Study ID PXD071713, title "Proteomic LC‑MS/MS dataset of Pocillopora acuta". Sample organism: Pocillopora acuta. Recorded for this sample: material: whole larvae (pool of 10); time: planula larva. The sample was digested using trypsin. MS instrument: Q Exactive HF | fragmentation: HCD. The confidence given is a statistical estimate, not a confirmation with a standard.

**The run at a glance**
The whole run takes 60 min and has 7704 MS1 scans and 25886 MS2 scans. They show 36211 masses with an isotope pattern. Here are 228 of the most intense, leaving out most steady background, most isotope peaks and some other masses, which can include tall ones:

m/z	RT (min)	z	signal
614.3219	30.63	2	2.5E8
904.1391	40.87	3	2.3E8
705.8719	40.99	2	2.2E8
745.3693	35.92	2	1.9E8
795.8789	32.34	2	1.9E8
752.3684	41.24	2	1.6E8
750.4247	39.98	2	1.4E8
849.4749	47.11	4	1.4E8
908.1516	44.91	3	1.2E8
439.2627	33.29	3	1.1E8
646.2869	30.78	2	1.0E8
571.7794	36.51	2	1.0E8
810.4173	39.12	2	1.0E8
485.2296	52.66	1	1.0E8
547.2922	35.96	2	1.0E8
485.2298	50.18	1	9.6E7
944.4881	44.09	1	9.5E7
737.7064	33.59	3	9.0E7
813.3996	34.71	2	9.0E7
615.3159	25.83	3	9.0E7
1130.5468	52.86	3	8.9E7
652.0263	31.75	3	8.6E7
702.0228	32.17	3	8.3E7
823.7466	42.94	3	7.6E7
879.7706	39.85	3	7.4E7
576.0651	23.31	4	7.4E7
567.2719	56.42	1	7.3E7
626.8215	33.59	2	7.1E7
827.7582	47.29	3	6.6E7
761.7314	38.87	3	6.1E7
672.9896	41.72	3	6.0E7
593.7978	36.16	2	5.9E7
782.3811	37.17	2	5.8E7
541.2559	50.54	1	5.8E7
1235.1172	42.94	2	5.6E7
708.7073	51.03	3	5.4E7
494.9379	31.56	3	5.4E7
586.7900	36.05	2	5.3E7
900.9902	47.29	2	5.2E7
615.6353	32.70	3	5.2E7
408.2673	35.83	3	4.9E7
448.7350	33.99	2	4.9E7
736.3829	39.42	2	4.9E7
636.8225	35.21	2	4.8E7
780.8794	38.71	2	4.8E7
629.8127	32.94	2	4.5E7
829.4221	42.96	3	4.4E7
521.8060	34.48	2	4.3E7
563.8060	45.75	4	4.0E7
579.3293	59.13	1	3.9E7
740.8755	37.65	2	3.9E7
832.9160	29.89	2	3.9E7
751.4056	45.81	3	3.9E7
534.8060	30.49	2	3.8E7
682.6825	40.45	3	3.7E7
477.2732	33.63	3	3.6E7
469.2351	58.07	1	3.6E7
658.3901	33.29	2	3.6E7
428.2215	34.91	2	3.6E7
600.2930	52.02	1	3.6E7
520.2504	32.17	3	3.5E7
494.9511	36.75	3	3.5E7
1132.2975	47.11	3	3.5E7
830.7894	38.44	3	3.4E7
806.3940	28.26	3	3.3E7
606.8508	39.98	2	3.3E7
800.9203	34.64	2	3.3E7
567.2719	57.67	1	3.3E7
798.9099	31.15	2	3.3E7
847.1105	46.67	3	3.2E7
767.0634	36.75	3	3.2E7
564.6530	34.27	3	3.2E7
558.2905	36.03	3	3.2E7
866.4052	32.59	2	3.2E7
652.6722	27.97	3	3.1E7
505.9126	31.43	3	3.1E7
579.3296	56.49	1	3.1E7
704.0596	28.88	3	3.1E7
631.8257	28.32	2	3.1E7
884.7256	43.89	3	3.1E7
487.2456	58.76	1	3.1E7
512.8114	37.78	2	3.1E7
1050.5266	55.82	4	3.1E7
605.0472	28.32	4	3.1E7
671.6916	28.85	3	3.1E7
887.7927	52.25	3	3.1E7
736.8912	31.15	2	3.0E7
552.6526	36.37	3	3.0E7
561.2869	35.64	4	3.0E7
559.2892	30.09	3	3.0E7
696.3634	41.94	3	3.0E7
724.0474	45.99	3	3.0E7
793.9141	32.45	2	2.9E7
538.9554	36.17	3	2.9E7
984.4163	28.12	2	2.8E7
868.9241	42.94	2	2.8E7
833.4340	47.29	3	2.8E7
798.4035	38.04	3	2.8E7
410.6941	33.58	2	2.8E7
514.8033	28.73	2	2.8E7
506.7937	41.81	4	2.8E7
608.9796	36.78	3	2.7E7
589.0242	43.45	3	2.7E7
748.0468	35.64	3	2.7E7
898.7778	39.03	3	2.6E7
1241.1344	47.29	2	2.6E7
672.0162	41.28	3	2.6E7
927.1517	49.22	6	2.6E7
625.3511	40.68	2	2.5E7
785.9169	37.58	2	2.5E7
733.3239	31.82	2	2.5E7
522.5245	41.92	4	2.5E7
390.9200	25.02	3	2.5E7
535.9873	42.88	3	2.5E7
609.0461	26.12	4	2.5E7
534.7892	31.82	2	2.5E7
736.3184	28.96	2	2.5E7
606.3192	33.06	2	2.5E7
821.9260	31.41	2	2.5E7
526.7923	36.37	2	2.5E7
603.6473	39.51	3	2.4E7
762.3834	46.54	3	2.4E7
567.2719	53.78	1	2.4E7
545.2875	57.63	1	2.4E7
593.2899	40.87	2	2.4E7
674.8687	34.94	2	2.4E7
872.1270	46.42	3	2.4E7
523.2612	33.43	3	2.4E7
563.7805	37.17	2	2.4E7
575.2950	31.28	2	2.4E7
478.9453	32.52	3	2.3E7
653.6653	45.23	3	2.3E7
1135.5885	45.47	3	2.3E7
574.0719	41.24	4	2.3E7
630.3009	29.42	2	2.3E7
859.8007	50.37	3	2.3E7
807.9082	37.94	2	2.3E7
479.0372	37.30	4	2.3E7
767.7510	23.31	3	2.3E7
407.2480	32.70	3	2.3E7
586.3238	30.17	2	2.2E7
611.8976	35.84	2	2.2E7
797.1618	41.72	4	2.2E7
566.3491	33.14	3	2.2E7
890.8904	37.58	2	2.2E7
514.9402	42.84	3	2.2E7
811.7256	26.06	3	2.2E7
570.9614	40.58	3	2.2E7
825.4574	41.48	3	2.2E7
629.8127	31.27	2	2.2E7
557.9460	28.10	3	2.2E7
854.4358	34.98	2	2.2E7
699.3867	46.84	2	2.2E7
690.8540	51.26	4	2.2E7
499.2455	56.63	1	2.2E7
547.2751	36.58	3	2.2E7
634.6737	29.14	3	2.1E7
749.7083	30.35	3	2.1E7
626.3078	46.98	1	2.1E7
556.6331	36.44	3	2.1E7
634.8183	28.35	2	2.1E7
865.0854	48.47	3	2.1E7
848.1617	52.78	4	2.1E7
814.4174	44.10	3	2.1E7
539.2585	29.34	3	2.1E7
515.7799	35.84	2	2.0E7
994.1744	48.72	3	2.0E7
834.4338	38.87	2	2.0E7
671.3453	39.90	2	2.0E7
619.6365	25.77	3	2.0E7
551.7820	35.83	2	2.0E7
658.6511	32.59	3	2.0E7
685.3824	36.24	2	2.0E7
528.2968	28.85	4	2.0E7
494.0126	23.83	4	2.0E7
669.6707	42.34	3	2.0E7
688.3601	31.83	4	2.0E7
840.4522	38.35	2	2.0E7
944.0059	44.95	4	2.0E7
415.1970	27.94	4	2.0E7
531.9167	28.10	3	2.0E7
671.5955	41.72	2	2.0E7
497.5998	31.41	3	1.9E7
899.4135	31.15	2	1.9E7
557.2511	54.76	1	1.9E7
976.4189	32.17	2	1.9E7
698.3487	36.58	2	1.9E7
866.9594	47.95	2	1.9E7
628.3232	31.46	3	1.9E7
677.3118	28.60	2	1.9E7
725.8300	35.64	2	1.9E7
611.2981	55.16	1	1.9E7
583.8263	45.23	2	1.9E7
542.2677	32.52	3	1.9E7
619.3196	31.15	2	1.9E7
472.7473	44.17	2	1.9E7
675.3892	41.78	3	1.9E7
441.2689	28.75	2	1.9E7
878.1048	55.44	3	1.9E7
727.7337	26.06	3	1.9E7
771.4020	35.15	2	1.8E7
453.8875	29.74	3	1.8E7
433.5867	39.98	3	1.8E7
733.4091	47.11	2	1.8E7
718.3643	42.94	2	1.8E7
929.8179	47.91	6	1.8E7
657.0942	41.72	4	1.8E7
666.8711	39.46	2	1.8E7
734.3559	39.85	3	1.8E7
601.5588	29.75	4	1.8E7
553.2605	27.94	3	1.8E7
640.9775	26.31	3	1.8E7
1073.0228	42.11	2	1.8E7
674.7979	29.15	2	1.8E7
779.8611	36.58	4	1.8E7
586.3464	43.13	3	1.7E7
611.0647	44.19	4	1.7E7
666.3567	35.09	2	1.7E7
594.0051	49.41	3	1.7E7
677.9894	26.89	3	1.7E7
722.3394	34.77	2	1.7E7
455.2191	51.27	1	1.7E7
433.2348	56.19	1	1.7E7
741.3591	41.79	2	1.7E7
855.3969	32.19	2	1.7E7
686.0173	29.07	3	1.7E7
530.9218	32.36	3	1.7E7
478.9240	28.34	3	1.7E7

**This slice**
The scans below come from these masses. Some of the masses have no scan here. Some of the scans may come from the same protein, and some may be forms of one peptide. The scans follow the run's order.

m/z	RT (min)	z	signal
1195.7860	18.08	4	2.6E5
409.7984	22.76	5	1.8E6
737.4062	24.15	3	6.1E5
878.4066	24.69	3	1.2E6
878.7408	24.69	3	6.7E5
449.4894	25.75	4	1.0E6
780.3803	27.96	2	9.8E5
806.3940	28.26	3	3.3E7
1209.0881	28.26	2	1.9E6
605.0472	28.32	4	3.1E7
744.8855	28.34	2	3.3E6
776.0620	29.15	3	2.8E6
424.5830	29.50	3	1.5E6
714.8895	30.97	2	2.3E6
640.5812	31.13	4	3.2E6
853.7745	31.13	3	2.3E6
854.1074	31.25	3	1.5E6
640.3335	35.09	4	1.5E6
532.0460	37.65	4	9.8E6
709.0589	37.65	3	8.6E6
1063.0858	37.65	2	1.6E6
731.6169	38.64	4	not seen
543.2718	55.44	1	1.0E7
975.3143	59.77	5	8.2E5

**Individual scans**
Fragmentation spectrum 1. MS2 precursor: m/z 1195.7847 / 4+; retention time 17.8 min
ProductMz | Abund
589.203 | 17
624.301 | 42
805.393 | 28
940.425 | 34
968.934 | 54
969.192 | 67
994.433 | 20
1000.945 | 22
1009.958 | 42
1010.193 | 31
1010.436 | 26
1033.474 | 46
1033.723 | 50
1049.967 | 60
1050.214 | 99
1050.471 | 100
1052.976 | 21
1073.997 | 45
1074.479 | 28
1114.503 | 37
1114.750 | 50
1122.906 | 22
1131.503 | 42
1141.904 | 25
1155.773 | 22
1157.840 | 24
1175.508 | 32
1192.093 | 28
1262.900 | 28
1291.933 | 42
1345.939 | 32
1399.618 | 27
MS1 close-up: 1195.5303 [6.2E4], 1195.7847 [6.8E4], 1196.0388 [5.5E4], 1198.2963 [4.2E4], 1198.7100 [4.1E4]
Shortlist: no confident match

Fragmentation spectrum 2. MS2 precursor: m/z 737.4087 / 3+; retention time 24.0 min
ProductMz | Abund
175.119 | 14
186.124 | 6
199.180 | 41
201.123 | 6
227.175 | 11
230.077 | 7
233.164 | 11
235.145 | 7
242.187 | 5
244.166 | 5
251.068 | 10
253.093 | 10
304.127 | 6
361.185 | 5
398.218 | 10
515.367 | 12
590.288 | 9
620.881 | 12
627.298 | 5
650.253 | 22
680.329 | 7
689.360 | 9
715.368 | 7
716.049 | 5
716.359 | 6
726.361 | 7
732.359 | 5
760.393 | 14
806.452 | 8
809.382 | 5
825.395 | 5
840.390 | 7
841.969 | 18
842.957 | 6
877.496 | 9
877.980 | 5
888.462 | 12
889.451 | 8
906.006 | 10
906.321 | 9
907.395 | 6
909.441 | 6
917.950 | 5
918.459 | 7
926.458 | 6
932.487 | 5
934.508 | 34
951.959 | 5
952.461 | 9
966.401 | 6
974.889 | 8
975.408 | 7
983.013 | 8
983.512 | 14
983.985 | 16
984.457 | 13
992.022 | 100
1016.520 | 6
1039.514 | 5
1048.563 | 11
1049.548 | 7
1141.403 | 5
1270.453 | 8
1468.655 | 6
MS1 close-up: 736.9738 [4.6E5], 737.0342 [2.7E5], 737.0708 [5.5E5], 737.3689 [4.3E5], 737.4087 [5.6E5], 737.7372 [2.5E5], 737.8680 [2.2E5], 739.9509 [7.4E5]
Shortlist:
* IIDGGAAQQDGRLQVGDKIVR isolated at M+1 0.99
Protein: Disks large homolog 1 (pdam_00001336, A0A3M6TL78, Pocillopora damicornis)
Annotation:
y1 +R 175.119
y4 +KIV 515.367
y11²⁺ 620.881
y14²⁺ +QQD 806.452
y15²⁺ +A 841.969
y16²⁺ +A 877.496
y17²⁺ +G 906.006
y18²⁺ +G 934.508
y19²⁺ +D 992.022
y20²⁺ +I 1048.563
b2 +II 227.175
y19-H2O²⁺ 983.013
y19-NH3²⁺ 983.512
a2 199.180
internal DGG 230.077
internal KI 242.187

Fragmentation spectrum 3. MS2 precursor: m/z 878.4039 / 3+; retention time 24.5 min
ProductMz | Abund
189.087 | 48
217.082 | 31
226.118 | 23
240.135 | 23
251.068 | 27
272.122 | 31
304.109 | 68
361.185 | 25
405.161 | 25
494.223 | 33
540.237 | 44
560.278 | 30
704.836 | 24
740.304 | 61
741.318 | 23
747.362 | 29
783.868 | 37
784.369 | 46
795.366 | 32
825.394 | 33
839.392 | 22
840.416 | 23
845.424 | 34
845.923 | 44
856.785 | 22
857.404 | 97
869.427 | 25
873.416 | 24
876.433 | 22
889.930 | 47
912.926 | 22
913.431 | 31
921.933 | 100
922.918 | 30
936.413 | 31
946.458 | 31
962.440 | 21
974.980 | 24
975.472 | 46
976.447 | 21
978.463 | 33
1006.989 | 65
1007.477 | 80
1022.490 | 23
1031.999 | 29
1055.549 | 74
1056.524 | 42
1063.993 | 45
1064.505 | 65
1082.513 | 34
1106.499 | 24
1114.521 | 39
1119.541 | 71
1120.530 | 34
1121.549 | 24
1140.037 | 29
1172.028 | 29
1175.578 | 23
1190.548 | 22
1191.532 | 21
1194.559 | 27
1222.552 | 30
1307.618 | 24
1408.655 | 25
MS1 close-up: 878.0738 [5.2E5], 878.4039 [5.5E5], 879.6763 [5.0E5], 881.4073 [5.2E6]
Shortlist:
* TSTDTNGLEFSATSTPM(ox)KSAVEGER isolated at M+1 0.95
Protein: Uncharacterized protein (pdam_00014282, A0A3M6V481, Pocillopora damicornis)
Annotation:
y3 +GER 361.185
y7 747.362
y9 +M(ox)K 1022.490
y10 +P 1119.541
y10²⁺ 560.278
y12 +ST 1307.618
y13 +T 1408.655
y13²⁺ 704.836
y15²⁺ +SA 783.868
y16²⁺ +F 857.404
y17²⁺ +E 921.933
y18²⁺ +L 978.463
y19²⁺ +G 1006.989
y20²⁺ +N 1063.993
y21²⁺ +T 1114.521
y22²⁺ +D 1172.028
y23²⁺ +T 1222.552
b2 +TS 189.087
b4 +TD 405.161
y10-CH4SO 1055.549
y17-CH4SO²⁺ 889.930
y17-H2O²⁺ 912.926
y17-NH3²⁺ 913.431
y19-CH4SO²⁺ 974.980
y20-CH4SO²⁺ 1031.999
y22-CH4SO²⁺ 1140.037
b3-H2O 272.122
y15²⁺ iso1 784.369

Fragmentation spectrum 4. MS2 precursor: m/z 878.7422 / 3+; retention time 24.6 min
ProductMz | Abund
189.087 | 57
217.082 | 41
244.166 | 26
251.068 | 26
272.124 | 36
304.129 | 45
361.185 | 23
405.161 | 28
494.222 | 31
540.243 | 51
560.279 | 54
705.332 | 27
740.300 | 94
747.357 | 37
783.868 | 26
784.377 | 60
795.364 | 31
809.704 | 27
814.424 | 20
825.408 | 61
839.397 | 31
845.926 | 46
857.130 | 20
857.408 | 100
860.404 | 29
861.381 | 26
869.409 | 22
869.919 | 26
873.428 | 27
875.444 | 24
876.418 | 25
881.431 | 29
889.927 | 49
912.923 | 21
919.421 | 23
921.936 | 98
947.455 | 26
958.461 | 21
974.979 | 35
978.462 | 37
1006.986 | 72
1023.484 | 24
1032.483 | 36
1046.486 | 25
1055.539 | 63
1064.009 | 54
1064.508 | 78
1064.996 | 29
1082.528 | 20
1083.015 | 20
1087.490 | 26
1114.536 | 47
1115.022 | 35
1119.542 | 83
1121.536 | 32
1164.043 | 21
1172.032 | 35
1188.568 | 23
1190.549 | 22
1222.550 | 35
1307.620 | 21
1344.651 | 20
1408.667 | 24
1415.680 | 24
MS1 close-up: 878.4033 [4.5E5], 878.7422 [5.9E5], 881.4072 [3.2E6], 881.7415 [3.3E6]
Shortlist:
* TSTDTNGLEFSATSTPM(ox)KSAVEGER isolated at M+2 0.90
* TSTDTNGLEFSATSTP(ox)MKSAVEGER isolated at M+2 0.05
These differ only in where the modification sits.
Protein: Uncharacterized protein (pdam_00014282, A0A3M6V481, Pocillopora damicornis)
Annotation for the leading candidate:
y3 +GER 361.185
y7 747.357
y8 +K 875.444
y10 +PM(ox) 1119.542
y10²⁺ 560.279
y12 +ST 1307.620
y13 +T 1408.667
y15²⁺ +SA 783.868
y16²⁺ +F 857.408
y17²⁺ +E 921.936
y18²⁺ +L 978.462
y19²⁺ +G 1006.986
y20²⁺ +N 1064.009
y21²⁺ +T 1114.536
y22²⁺ +D 1172.032
y23²⁺ +T 1222.550
b2 +TS 189.087
b4 +TD 405.161
y10-CH4SO 1055.539
y16-CH4SO²⁺ 825.408
y17-CH4SO²⁺ 889.927
y17-H2O²⁺ 912.923
y19-CH4SO²⁺ 974.979
y21-CH4SO²⁺ 1082.528
b3-H2O 272.124
y15²⁺ iso1 784.377
y20²⁺ iso1 1064.508

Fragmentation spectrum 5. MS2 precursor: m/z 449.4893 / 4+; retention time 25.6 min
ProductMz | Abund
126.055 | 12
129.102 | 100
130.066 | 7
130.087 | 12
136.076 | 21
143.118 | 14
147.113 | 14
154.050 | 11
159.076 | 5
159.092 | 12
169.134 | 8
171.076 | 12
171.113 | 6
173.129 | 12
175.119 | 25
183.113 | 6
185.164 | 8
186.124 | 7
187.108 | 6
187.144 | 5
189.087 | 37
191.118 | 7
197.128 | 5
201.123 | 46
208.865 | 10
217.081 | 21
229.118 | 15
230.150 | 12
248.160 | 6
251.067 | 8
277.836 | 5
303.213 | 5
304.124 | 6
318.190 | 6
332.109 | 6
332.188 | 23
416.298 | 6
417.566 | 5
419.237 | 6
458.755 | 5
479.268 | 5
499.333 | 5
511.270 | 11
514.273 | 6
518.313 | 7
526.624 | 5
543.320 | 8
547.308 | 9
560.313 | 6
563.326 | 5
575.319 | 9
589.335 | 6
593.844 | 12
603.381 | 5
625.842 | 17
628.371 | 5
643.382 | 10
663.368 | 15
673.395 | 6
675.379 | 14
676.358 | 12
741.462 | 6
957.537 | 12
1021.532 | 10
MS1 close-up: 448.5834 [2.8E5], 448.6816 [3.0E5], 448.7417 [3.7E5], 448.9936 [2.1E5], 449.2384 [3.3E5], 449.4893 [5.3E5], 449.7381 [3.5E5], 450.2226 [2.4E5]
Shortlist:
* SEDLVTKSELEM(ox)LKR isolated at M+1 0.99
Protein: Uncharacterized protein (pdam_00014282, A0A3M6V481, Pocillopora damicornis)
Annotation:
y1 +R 175.119
y2 +K 303.213
y3 +L 416.298
y8 1021.532
y8²⁺ 511.270
y9²⁺ +K 575.319
y10²⁺ +T 625.842
y10³⁺ 417.566
y11²⁺ +V 675.379
y13³⁺ +DL 526.624
b2 +SE 217.081
b3 +D 332.109
y4-CH4SO 499.333
y6-CH4SO 741.462
y8-CH4SO 957.537
y8-CH4SO²⁺ 479.268
y9-CH4SO²⁺ 543.320
y10-CH4SO²⁺ 593.844
y11-CH4SO²⁺ 643.382
a2 189.087

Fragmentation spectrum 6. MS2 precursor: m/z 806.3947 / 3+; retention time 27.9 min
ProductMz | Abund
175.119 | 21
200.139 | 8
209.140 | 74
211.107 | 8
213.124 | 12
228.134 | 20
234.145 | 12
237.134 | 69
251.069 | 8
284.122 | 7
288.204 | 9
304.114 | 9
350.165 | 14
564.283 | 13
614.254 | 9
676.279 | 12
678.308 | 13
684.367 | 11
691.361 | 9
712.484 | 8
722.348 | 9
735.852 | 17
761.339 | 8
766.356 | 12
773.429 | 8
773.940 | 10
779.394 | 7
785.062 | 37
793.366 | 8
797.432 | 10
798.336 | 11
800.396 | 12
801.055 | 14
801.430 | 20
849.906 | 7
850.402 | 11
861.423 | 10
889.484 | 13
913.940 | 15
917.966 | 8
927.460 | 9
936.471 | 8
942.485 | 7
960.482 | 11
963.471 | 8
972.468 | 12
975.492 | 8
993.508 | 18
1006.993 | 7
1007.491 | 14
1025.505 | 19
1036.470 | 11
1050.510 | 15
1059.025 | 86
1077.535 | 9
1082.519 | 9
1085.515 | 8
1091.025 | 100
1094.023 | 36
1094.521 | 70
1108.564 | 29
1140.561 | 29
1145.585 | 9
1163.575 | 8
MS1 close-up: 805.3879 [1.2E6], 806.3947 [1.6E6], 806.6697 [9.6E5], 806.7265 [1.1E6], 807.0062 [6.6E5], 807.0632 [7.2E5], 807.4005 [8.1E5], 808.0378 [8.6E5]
Shortlist:
* VQSSSVQLDSNEEFYRQEIR isolated at M+3 0.99
Protein: Uncharacterized protein (pdam_00014282, A0A3M6V481, Pocillopora damicornis)
Annotation:
y1 +R 175.119
y2 +I 288.204
y11²⁺ 735.852
y12²⁺ +D 793.366
y13²⁺ +L 849.906
y14²⁺ +Q 913.940
y15²⁺ +V 963.471
y16²⁺ +S 1006.993
y17²⁺ +S 1050.510
y18²⁺ +S 1094.023
b2 +VQ 228.134
y18-NH3²⁺ 1085.515
b2-NH3 211.107
a2 200.139
y13²⁺ iso1 850.402
y16²⁺ iso1 1007.491
y18²⁺ iso1 1094.521

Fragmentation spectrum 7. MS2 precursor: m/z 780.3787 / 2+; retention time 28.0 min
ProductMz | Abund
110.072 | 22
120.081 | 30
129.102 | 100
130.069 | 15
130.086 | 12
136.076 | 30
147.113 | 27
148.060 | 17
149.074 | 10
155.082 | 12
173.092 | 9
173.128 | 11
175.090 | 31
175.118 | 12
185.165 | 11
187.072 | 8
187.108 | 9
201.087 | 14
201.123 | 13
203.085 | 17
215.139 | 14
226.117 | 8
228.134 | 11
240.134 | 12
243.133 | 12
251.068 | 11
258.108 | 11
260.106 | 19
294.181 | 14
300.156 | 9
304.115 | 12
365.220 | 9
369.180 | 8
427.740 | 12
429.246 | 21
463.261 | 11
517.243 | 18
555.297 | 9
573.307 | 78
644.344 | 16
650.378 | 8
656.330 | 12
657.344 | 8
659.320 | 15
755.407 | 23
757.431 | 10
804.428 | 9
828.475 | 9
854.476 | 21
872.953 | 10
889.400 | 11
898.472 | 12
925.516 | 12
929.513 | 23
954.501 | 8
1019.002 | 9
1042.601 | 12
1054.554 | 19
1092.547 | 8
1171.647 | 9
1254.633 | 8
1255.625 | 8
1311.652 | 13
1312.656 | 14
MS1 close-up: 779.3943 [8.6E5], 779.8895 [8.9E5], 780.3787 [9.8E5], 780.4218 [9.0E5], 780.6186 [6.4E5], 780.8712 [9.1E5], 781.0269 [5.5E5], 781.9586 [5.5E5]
Shortlist:
* LEPGVDYEIDPQGK 0.90
Protein: Uridylate-specific endoribonuclease (PMEA_00004045, A0AAU9WE99, Pocillopora meandrina)
Annotation:
y1 +K 147.113
y4 +PQG 429.246
y12²⁺ 659.320
b2 +LE 243.133
y1-H2O 129.102
y1-NH3 130.086
y2-NH3 187.108
a2 215.139
Y immonium 136.076

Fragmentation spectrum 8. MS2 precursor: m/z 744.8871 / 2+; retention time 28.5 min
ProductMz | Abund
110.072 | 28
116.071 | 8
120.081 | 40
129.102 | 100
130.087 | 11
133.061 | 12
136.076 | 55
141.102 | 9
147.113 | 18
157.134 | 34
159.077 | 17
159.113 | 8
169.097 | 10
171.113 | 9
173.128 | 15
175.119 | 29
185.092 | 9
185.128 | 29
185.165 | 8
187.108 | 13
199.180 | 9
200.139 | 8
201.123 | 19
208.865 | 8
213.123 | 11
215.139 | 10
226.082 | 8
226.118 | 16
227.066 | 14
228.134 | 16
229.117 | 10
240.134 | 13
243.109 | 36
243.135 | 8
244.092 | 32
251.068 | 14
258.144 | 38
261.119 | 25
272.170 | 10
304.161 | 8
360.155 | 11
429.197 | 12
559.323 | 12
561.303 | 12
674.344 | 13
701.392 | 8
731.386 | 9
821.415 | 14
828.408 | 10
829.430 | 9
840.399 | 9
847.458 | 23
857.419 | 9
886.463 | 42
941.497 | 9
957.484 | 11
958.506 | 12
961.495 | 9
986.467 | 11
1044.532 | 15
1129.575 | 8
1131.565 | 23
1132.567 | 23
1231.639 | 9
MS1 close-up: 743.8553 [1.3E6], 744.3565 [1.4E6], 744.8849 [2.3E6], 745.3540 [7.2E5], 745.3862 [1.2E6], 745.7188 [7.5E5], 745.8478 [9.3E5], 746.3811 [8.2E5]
Shortlist:
* SAVVSSAPLDSDLAR isolated at M+1 0.99
Protein: Uncharacterized protein (pdam_00014282, A0A3M6V481, Pocillopora damicornis)
Annotation:
y1 +R 175.119
y5 561.303
y8 +PLD 886.463
y10 +SA 1044.532
y11 +S 1131.565
b2 +SA 159.077
b3 +V 258.144
b3-H2O 240.134
y11 iso1 1132.567

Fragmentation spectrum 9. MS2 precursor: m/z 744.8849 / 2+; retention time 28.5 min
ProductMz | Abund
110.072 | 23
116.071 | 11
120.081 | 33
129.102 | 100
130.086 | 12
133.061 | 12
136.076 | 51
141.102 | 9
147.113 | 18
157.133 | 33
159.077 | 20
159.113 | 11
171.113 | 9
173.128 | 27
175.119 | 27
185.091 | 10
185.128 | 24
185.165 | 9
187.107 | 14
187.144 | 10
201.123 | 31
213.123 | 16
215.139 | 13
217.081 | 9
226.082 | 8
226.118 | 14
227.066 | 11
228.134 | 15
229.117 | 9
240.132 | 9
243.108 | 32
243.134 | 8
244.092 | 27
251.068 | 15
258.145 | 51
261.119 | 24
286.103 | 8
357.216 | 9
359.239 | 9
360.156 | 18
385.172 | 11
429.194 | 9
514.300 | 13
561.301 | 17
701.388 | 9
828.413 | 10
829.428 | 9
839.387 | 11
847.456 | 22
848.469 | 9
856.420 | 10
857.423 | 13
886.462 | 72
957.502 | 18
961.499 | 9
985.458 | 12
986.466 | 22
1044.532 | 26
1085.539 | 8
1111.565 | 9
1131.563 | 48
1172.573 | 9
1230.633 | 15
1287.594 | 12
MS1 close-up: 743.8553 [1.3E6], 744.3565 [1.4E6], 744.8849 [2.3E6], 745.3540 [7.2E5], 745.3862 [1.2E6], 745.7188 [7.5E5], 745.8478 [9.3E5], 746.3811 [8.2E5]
Shortlist:
* SAVVSSAPLDSDLAR isolated at M+1 0.99
Protein: Uncharacterized protein (pdam_00014282, A0A3M6V481, Pocillopora damicornis)
Annotation:
y1 +R 175.119
y3 +LA 359.239
y5 +SD 561.301
y8 +PLD 886.462
y9 +A 957.502
y10 +S 1044.532
y11 +S 1131.563
y12 +V 1230.633
b2 +SA 159.077
b3 +V 258.145
b4 +V 357.216
b3-H2O 240.132

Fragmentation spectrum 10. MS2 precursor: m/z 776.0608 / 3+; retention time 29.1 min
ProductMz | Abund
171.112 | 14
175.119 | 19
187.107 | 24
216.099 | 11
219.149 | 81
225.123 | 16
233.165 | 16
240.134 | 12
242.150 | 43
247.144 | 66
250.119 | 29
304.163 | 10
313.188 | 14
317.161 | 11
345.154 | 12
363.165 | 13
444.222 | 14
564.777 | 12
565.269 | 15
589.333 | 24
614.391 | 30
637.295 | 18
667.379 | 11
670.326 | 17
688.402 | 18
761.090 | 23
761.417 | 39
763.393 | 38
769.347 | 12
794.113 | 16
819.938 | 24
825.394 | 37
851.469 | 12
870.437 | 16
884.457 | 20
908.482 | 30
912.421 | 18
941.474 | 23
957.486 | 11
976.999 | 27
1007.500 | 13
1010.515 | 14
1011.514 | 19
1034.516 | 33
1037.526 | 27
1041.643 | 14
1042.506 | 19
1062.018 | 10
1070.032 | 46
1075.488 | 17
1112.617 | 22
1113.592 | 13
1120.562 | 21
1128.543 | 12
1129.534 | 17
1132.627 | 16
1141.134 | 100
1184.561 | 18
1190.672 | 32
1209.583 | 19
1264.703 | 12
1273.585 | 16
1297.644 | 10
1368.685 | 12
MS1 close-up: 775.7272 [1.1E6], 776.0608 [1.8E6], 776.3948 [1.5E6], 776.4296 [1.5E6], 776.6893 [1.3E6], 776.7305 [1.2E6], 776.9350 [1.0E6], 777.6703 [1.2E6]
Shortlist:
* LQATTADKQAIM(ox)EGYVAEITR isolated at M+1 0.99
Protein: Uncharacterized protein (pdam_00014282, A0A3M6V481, Pocillopora damicornis)
Annotation:
y1 +R 175.119
y5 589.333
y6 +V 688.402
y7 +Y 851.469
y8 +G 908.482
y9 +E 1037.526
y10 +M(ox) 1184.561
y11 +I 1297.644
y12 +A 1368.685
y15²⁺ +DKQ 870.437
b2 +LQ 242.150
b3 +A 313.188
y10-CH4SO 1120.562
b2-NH3 225.123
b10-H2O 1010.515
b10-NH3 1011.514

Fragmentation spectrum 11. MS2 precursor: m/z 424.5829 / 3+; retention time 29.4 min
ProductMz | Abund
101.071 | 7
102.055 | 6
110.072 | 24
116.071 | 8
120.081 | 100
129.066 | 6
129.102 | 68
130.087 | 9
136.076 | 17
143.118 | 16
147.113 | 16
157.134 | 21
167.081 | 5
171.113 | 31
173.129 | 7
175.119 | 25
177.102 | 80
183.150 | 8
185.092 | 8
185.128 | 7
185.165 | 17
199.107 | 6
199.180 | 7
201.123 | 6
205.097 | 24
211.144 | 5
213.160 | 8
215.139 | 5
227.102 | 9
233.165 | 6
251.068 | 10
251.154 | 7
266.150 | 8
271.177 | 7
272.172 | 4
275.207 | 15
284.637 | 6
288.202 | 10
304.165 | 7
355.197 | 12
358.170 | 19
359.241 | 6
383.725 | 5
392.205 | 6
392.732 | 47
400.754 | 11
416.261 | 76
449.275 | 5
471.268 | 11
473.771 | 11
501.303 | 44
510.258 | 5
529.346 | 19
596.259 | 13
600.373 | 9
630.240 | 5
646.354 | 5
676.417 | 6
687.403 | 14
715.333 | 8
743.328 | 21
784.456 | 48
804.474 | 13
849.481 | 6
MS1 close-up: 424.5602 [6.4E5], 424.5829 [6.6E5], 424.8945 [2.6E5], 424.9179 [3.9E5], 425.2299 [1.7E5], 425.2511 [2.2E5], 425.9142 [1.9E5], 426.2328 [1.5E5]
Shortlist:
* GFVALPSVPEKK 0.99
Protein: ShKT domain-containing protein (pdam_00003790, A0A3M6T4I6, Pocillopora damicornis)
Annotation:
y1 +K 147.113
y2 +K 275.207
y4 +PE 501.303
y4²⁺ 251.154
y5 +V 600.373
y6 +S 687.403
y7 +P 784.456
y7²⁺ 392.732
y8²⁺ +L 449.275
b2 +GF 205.097
b3 +V 304.165
y1-H2O 129.102
y1-NH3 130.087
y7-H2O²⁺ 383.725
a2 177.102
internal VA-CO 143.118
internal AL-CO 157.134
internal PS-H2O 167.081
internal VA 171.113
internal LP-CO 183.150
internal PS 185.092
internal AL 185.128
internal PE-CO 199.107
internal LP 211.144
internal PE 227.102
internal PEK 355.197
internal PSVPE 510.258
E immonium 102.055
F immonium 120.081

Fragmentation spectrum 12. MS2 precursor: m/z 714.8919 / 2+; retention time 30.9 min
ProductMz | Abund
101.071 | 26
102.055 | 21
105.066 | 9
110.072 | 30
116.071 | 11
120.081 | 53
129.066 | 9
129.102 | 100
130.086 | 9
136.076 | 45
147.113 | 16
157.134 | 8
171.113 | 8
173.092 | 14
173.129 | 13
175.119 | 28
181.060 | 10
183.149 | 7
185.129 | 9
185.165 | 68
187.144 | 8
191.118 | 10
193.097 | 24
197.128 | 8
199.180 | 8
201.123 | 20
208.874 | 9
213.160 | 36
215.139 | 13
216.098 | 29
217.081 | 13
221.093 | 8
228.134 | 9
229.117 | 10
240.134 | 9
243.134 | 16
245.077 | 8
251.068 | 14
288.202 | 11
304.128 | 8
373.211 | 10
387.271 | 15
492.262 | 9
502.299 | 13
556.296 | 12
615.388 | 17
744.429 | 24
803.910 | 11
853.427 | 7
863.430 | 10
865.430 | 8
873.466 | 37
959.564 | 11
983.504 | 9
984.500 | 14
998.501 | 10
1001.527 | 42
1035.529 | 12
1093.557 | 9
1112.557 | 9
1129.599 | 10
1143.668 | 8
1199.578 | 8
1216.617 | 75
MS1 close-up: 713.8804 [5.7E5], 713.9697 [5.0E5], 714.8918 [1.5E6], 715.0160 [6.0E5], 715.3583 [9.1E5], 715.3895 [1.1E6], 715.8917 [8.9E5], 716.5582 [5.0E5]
Shortlist:
* VISQQEELDVLR 0.99
Protein: Vesicle tethering protein Uso1/P115-like head domain-containing protein (PMEA_00026496, A0AAU9XNK1, Pocillopora meandrina)
Annotation:
y1 +R 175.119
y2 +L 288.202
y3 +V 387.271
y4 +D 502.299
y5 +L 615.388
y6 +E 744.429
y7 +E 873.466
y8 +Q 1001.527
y10 +SQ 1216.617
b2 +VI 213.160
y8-NH3 984.500
y8-H2O²⁺ 492.262
y9-NH3 1112.557
y9-H2O²⁺ 556.296
y10-NH3 1199.578
a2 185.165
Q immonium 101.071
E immonium 102.055

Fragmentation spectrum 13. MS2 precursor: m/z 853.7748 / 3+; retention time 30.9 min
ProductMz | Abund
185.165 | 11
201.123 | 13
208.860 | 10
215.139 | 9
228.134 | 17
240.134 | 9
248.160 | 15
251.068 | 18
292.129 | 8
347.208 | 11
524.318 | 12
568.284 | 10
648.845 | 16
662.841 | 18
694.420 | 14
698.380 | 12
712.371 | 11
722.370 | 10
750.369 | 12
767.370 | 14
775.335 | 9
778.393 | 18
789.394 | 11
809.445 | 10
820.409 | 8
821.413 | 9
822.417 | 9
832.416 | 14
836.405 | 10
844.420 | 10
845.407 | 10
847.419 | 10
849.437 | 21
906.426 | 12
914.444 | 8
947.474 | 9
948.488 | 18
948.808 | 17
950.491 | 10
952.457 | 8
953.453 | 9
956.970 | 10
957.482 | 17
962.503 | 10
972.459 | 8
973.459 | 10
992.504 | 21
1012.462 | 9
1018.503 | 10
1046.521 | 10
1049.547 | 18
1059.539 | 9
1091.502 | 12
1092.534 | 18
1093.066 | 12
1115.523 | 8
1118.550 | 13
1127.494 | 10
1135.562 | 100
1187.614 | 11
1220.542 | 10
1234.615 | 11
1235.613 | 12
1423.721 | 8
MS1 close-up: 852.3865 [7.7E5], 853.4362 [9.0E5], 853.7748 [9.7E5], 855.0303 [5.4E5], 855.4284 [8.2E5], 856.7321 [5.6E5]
Shortlist:
* GLGFSIAGGKGNQHVPNDDGIYITK isolated at M+1 0.99
Protein: Disks large homolog 1 (pdam_00001336, A0A3M6TL78, Pocillopora damicornis)
Annotation:
y2 +TK 248.160
y4 +YI 524.318
y6 +GI 694.420
y7 +D 809.445
y10 +PND 1135.562
y10²⁺ 568.284
y11 +V 1234.615
y13²⁺ +QH 750.369
y18²⁺ 956.970
y19²⁺ +A 992.504
y21²⁺ +SI 1092.534
b3 +GLG 228.134
b12 1059.539
b13 +Q 1187.614
b14²⁺ +H 662.841
b15 +V 1423.721
b15²⁺ 712.371
y10-NH3 1118.550
b20-H2O²⁺ 952.457
precursor-H2O³⁺ 847.419
internal GFS 292.129
y11 iso1 1235.613

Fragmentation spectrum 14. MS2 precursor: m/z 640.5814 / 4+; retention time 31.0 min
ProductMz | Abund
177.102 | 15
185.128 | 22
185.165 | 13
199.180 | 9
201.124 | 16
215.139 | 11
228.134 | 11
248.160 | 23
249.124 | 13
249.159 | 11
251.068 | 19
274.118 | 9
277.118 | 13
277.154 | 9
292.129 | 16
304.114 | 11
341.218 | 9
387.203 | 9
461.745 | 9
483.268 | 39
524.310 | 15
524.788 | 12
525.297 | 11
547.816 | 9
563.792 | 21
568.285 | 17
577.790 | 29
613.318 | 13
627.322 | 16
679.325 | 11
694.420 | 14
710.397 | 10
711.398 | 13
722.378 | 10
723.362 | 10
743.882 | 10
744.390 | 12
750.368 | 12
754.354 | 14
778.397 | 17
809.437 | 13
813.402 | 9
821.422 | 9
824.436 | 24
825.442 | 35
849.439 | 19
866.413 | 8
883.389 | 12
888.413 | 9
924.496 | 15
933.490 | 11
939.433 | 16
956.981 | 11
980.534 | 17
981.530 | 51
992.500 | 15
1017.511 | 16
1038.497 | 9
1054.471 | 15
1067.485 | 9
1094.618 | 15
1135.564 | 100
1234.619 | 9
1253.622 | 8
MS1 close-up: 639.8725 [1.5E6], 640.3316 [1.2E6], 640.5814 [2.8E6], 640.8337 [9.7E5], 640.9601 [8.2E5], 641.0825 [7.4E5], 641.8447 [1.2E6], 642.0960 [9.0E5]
Shortlist:
* GLGFSIAGGKGNQHVPNDDGIYITK isolated at M+1 0.90
Protein: Disks large homolog 1 (pdam_00001336, A0A3M6TL78, Pocillopora damicornis)
Annotation:
y2 +TK 248.160
y4 +YI 524.310
y6 +GI 694.420
y7 +D 809.437
y9 +ND 1038.497
y10 +P 1135.564
y10²⁺ 568.285
y11 +V 1234.619
y13²⁺ +QH 750.368
y18²⁺ 956.981
y19²⁺ +A 992.500
b3 +GLG 228.134
internal GFS-H2O 274.118
internal GFS 292.129

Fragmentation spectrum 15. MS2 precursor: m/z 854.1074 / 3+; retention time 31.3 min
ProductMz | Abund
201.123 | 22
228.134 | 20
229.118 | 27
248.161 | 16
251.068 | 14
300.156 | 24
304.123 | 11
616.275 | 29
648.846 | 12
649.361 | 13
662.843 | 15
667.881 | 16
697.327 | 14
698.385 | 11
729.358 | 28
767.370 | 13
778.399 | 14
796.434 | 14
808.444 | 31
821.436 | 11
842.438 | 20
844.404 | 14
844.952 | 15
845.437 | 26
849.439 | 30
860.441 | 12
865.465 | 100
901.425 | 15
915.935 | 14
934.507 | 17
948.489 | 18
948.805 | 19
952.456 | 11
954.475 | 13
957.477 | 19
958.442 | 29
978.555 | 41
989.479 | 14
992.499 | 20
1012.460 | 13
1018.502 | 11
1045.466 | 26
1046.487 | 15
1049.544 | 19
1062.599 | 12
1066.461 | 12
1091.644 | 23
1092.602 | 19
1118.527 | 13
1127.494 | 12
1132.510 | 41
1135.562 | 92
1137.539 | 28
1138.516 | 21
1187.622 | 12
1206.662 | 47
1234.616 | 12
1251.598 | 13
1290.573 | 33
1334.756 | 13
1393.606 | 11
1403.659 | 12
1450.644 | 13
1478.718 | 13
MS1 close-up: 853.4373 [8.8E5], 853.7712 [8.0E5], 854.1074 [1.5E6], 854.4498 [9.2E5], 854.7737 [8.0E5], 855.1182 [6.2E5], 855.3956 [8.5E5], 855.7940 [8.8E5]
Shortlist:
* GLGFSIAGGKGNQHVPNDDGIYITK isolated at M+2 0.85
Protein: Disks large homolog 1 (pdam_00001336, A0A3M6TL78, Pocillopora damicornis)
Annotation:
y2 +TK 248.161
y10 1135.562
y19²⁺ 992.499
b3 +GLG 228.134
b13 1187.622
b14²⁺ +H 662.843
y10-NH3 1118.527
b20-H2O²⁺ 952.456

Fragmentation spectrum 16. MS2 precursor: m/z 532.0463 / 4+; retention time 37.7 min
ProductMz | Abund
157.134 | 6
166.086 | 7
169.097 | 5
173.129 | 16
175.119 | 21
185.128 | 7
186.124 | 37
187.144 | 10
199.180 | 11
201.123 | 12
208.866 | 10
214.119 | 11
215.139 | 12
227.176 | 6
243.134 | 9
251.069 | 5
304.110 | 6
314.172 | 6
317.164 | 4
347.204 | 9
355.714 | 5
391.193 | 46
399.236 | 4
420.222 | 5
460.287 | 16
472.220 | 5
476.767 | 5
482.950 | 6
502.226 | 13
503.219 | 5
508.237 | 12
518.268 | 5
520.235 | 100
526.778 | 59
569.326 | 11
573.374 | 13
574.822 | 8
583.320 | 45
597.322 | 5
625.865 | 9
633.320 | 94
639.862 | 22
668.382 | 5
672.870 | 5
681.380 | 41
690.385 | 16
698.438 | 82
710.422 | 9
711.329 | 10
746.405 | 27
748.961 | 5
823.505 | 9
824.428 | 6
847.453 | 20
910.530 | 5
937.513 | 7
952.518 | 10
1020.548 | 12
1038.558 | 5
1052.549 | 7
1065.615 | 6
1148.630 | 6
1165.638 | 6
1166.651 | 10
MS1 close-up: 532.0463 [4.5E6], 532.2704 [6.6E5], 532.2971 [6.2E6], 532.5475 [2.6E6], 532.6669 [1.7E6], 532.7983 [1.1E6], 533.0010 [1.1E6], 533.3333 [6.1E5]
Shortlist:
* NVKGPVREGDILTLLESER 0.99
Protein: Small ribosomal subunit protein eS28 (PMEA_00029713, A0AAU9XUN2, Pocillopora meandrina)
Annotation:
y1 +R 175.119
y3 +SE 391.193
y4 +E 520.235
y5 +L 633.320
y5²⁺ 317.164
y6 +L 746.405
y7 +T 847.453
b2 +NV 214.119
b4 +KG 399.236
b9 937.513
b10 +D 1052.549
b10²⁺ 526.778
b11 +I 1165.638
b11²⁺ 583.320
b12²⁺ +L 639.862
b13²⁺ +T 690.385
y4-H2O 502.226
b10-NH3²⁺ 518.268
b13-H2O²⁺ 681.380
a2 186.124
internal LT-CO 187.144
internal IL-CO 199.180
internal LT 215.139
internal IL 227.176
internal LE 243.134

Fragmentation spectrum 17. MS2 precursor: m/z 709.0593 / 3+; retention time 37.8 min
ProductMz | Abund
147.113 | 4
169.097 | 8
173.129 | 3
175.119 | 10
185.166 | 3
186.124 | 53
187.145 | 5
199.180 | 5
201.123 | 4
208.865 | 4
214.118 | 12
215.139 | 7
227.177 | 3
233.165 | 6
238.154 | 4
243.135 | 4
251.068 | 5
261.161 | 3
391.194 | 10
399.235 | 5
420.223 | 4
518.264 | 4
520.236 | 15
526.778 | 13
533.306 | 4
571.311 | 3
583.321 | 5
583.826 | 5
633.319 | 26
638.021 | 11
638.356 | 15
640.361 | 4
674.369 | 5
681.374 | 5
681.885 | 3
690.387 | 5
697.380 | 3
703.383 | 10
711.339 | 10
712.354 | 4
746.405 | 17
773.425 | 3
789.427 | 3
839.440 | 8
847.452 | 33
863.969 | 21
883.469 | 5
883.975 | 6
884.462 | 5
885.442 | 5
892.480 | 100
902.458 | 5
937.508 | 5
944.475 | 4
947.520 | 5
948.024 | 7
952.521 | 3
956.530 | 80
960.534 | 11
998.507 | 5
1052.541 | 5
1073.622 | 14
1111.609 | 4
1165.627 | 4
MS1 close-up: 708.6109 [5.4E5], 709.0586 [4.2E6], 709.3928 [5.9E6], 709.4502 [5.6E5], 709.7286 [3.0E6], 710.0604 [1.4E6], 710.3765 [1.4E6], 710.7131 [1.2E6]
Same neutral mass as scan 16, in a different charge state and at about the same time. Shared peaks include that scan's b11²⁺, b13²⁺, y1, y3, y4, y5, y6 and y7.
Shortlist:
* NVKGPVREGDILTLLESER 0.99
Protein: Small ribosomal subunit protein eS28 (PMEA_00029713, A0AAU9XUN2, Pocillopora meandrina)
Annotation:
y1 +R 175.119
y3 +SE 391.194
y4 +E 520.236
y5 +L 633.319
y6 +L 746.405
y7 +T 847.452
y8 +L 960.534
y9 +I 1073.622
y15²⁺ 863.969
y16²⁺ +G 892.480
y17²⁺ +K 956.530
y17³⁺ 638.021
b2 +NV 214.118
b4 +KG 399.235
b10 1052.541
b10²⁺ 526.778
b11 +I 1165.627
b11²⁺ 583.321
b13²⁺ +LT 690.387
y16-H2O²⁺ 883.469
y16-NH3²⁺ 883.975
y17-H2O²⁺ 947.520
y17-NH3²⁺ 948.024
b10-NH3²⁺ 518.264
b13-H2O²⁺ 681.374
a2 186.124
precursor-NH3³⁺ 703.383
internal LT-CO 187.145
internal IL-CO 199.180
internal LT 215.139
internal IL 227.177
internal LE 243.135
b11²⁺ iso1 583.826
y17³⁺ iso1 638.356

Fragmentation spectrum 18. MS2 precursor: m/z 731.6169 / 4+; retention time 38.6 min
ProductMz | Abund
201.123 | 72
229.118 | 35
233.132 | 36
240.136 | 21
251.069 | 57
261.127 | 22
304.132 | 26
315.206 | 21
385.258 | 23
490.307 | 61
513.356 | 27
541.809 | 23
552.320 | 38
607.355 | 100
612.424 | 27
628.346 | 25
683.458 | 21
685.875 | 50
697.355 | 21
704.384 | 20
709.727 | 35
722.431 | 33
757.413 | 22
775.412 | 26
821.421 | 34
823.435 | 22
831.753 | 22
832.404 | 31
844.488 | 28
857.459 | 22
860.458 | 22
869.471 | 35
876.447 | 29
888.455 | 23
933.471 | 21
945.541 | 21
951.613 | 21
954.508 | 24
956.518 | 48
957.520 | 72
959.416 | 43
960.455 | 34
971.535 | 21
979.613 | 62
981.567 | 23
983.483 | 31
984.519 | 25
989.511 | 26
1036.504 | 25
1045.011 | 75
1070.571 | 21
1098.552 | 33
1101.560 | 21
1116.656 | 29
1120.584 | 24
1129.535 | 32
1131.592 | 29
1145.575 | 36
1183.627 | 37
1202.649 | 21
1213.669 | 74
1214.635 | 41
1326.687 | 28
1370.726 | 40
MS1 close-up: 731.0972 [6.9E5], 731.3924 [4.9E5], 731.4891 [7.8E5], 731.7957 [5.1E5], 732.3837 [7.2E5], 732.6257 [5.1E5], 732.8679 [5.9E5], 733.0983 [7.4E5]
Shortlist:
* GTTGLGFSIGGGKDNPHIDNDFGIYITR isolated at M+1 0.90
Protein: Disks large homolog 1 (pdam_00001336, A0A3M6TL78, Pocillopora damicornis)
Annotation:
y4 552.320
y6 +GI 722.431
y7 +F 869.471
y8 +D 984.519
y9 +N 1098.552
y11 +ID 1326.687
y19²⁺ 1045.011
y20²⁺ +I 1101.560
y23³⁺ +GFS 831.753
y25³⁺ +GL 888.455
b23²⁺ 1129.535
y19-NH3²⁺ 1036.504

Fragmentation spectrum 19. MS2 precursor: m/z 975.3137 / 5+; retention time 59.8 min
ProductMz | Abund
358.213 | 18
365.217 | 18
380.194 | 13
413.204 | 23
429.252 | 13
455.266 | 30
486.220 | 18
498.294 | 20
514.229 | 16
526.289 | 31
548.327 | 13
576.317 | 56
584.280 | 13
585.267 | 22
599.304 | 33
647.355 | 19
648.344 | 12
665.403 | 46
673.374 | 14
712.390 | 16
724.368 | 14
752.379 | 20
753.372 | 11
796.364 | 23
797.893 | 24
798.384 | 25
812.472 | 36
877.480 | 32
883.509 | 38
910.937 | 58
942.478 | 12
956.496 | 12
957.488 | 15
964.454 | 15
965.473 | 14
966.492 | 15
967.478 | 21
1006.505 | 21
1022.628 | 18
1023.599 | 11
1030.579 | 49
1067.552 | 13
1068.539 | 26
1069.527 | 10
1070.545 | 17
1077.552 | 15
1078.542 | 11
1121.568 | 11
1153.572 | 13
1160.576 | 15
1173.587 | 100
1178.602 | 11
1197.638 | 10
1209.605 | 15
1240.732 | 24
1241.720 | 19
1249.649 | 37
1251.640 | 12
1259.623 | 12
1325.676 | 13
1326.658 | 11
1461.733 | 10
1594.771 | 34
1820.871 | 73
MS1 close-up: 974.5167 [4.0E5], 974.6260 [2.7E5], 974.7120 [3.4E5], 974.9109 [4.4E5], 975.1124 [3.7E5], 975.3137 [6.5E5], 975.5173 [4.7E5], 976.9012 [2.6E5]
Shortlist: no confident match

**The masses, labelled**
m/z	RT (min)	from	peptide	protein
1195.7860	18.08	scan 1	unknown	-
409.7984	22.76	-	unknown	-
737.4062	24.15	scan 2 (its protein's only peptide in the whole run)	IIDGGAAQQDGRLQVGDKIVR isolated at M+1	Disks large homolog 1 (A0A3M6TL78) (rests on one peptide)
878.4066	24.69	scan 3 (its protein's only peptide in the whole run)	TSTDTNGLEFSATSTPM(ox)KSAVEGER isolated at M+1	Uncharacterized protein (A0A3M6V481) (rests on one peptide)
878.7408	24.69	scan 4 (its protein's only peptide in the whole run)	TSTDTNGLEFSATSTPM(ox)KSAVEGER isolated at M+2 (site uncertain)	Uncharacterized protein (A0A3M6V481) (rests on one peptide)
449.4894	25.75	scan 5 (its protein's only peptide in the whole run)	SEDLVTKSELEM(ox)LKR isolated at M+1	Uncharacterized protein (A0A3M6V481) (rests on one peptide)
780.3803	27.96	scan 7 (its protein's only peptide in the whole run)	LEPGVDYEIDPQGK	Uridylate-specific endoribonuclease (A0AAU9WE99) (rests on one peptide)
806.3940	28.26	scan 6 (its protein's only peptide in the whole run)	VQSSSVQLDSNEEFYRQEIR isolated at M+3	Uncharacterized protein (A0A3M6V481) (rests on one peptide)
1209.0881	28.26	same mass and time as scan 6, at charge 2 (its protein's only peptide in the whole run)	VQSSSVQLDSNEEFYRQEIR isolated at M+3	Uncharacterized protein (A0A3M6V481) (rests on one peptide)
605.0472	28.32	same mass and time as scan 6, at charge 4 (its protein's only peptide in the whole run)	VQSSSVQLDSNEEFYRQEIR isolated at M+3	Uncharacterized protein (A0A3M6V481) (rests on one peptide)
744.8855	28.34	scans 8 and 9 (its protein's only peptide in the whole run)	SAVVSSAPLDSDLAR isolated at M+1	Uncharacterized protein (A0A3M6V481) (rests on one peptide)
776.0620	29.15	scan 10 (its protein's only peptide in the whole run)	LQATTADKQAIM(ox)EGYVAEITR isolated at M+1	Uncharacterized protein (A0A3M6V481) (rests on one peptide)
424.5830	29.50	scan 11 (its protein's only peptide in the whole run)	GFVALPSVPEKK	ShKT domain-containing protein (A0A3M6T4I6) (rests on one peptide)
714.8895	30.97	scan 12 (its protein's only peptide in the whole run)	VISQQEELDVLR	Vesicle tethering protein Uso1/P115-like head domain-containing protein (A0AAU9XNK1) (rests on one peptide)
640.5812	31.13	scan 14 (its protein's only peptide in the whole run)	GLGFSIAGGKGNQHVPNDDGIYITK isolated at M+1	Disks large homolog 1 (A0A3M6TL78) (rests on one peptide)
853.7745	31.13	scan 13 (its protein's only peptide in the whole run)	GLGFSIAGGKGNQHVPNDDGIYITK isolated at M+1	Disks large homolog 1 (A0A3M6TL78) (rests on one peptide)
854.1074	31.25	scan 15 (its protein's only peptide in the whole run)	GLGFSIAGGKGNQHVPNDDGIYITK isolated at M+2	Disks large homolog 1 (A0A3M6TL78) (rests on one peptide)
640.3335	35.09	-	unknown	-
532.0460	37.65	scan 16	NVKGPVREGDILTLLESER	Small ribosomal subunit protein eS28 (A0AAU9XUN2)
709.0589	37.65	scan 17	NVKGPVREGDILTLLESER	Small ribosomal subunit protein eS28 (A0AAU9XUN2)
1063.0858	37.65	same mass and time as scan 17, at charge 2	NVKGPVREGDILTLLESER	Small ribosomal subunit protein eS28 (A0AAU9XUN2)
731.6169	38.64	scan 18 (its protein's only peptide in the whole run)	GTTGLGFSIGGGKDNPHIDNDFGIYITR isolated at M+1	Disks large homolog 1 (A0A3M6TL78) (rests on one peptide)
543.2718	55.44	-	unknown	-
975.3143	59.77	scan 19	unknown	-

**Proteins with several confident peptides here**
- Scans 2, 13, 14, 15 and 18: 3 peptides of Disks large homolog 1 (pdam_00001336, A0A3M6TL78, Pocillopora damicornis). These scans cover residues 160-187 and 263-308 of its 882 residues.
- Scans 3, 4, 5, 6, 8, 9 and 10: 5 peptides of Uncharacterized protein (pdam_00014282, A0A3M6V481, Pocillopora damicornis). These scans cover residues 236-256, 441-460, 555-569, 1944-1968 and 1975-1989 of its 2086 residues.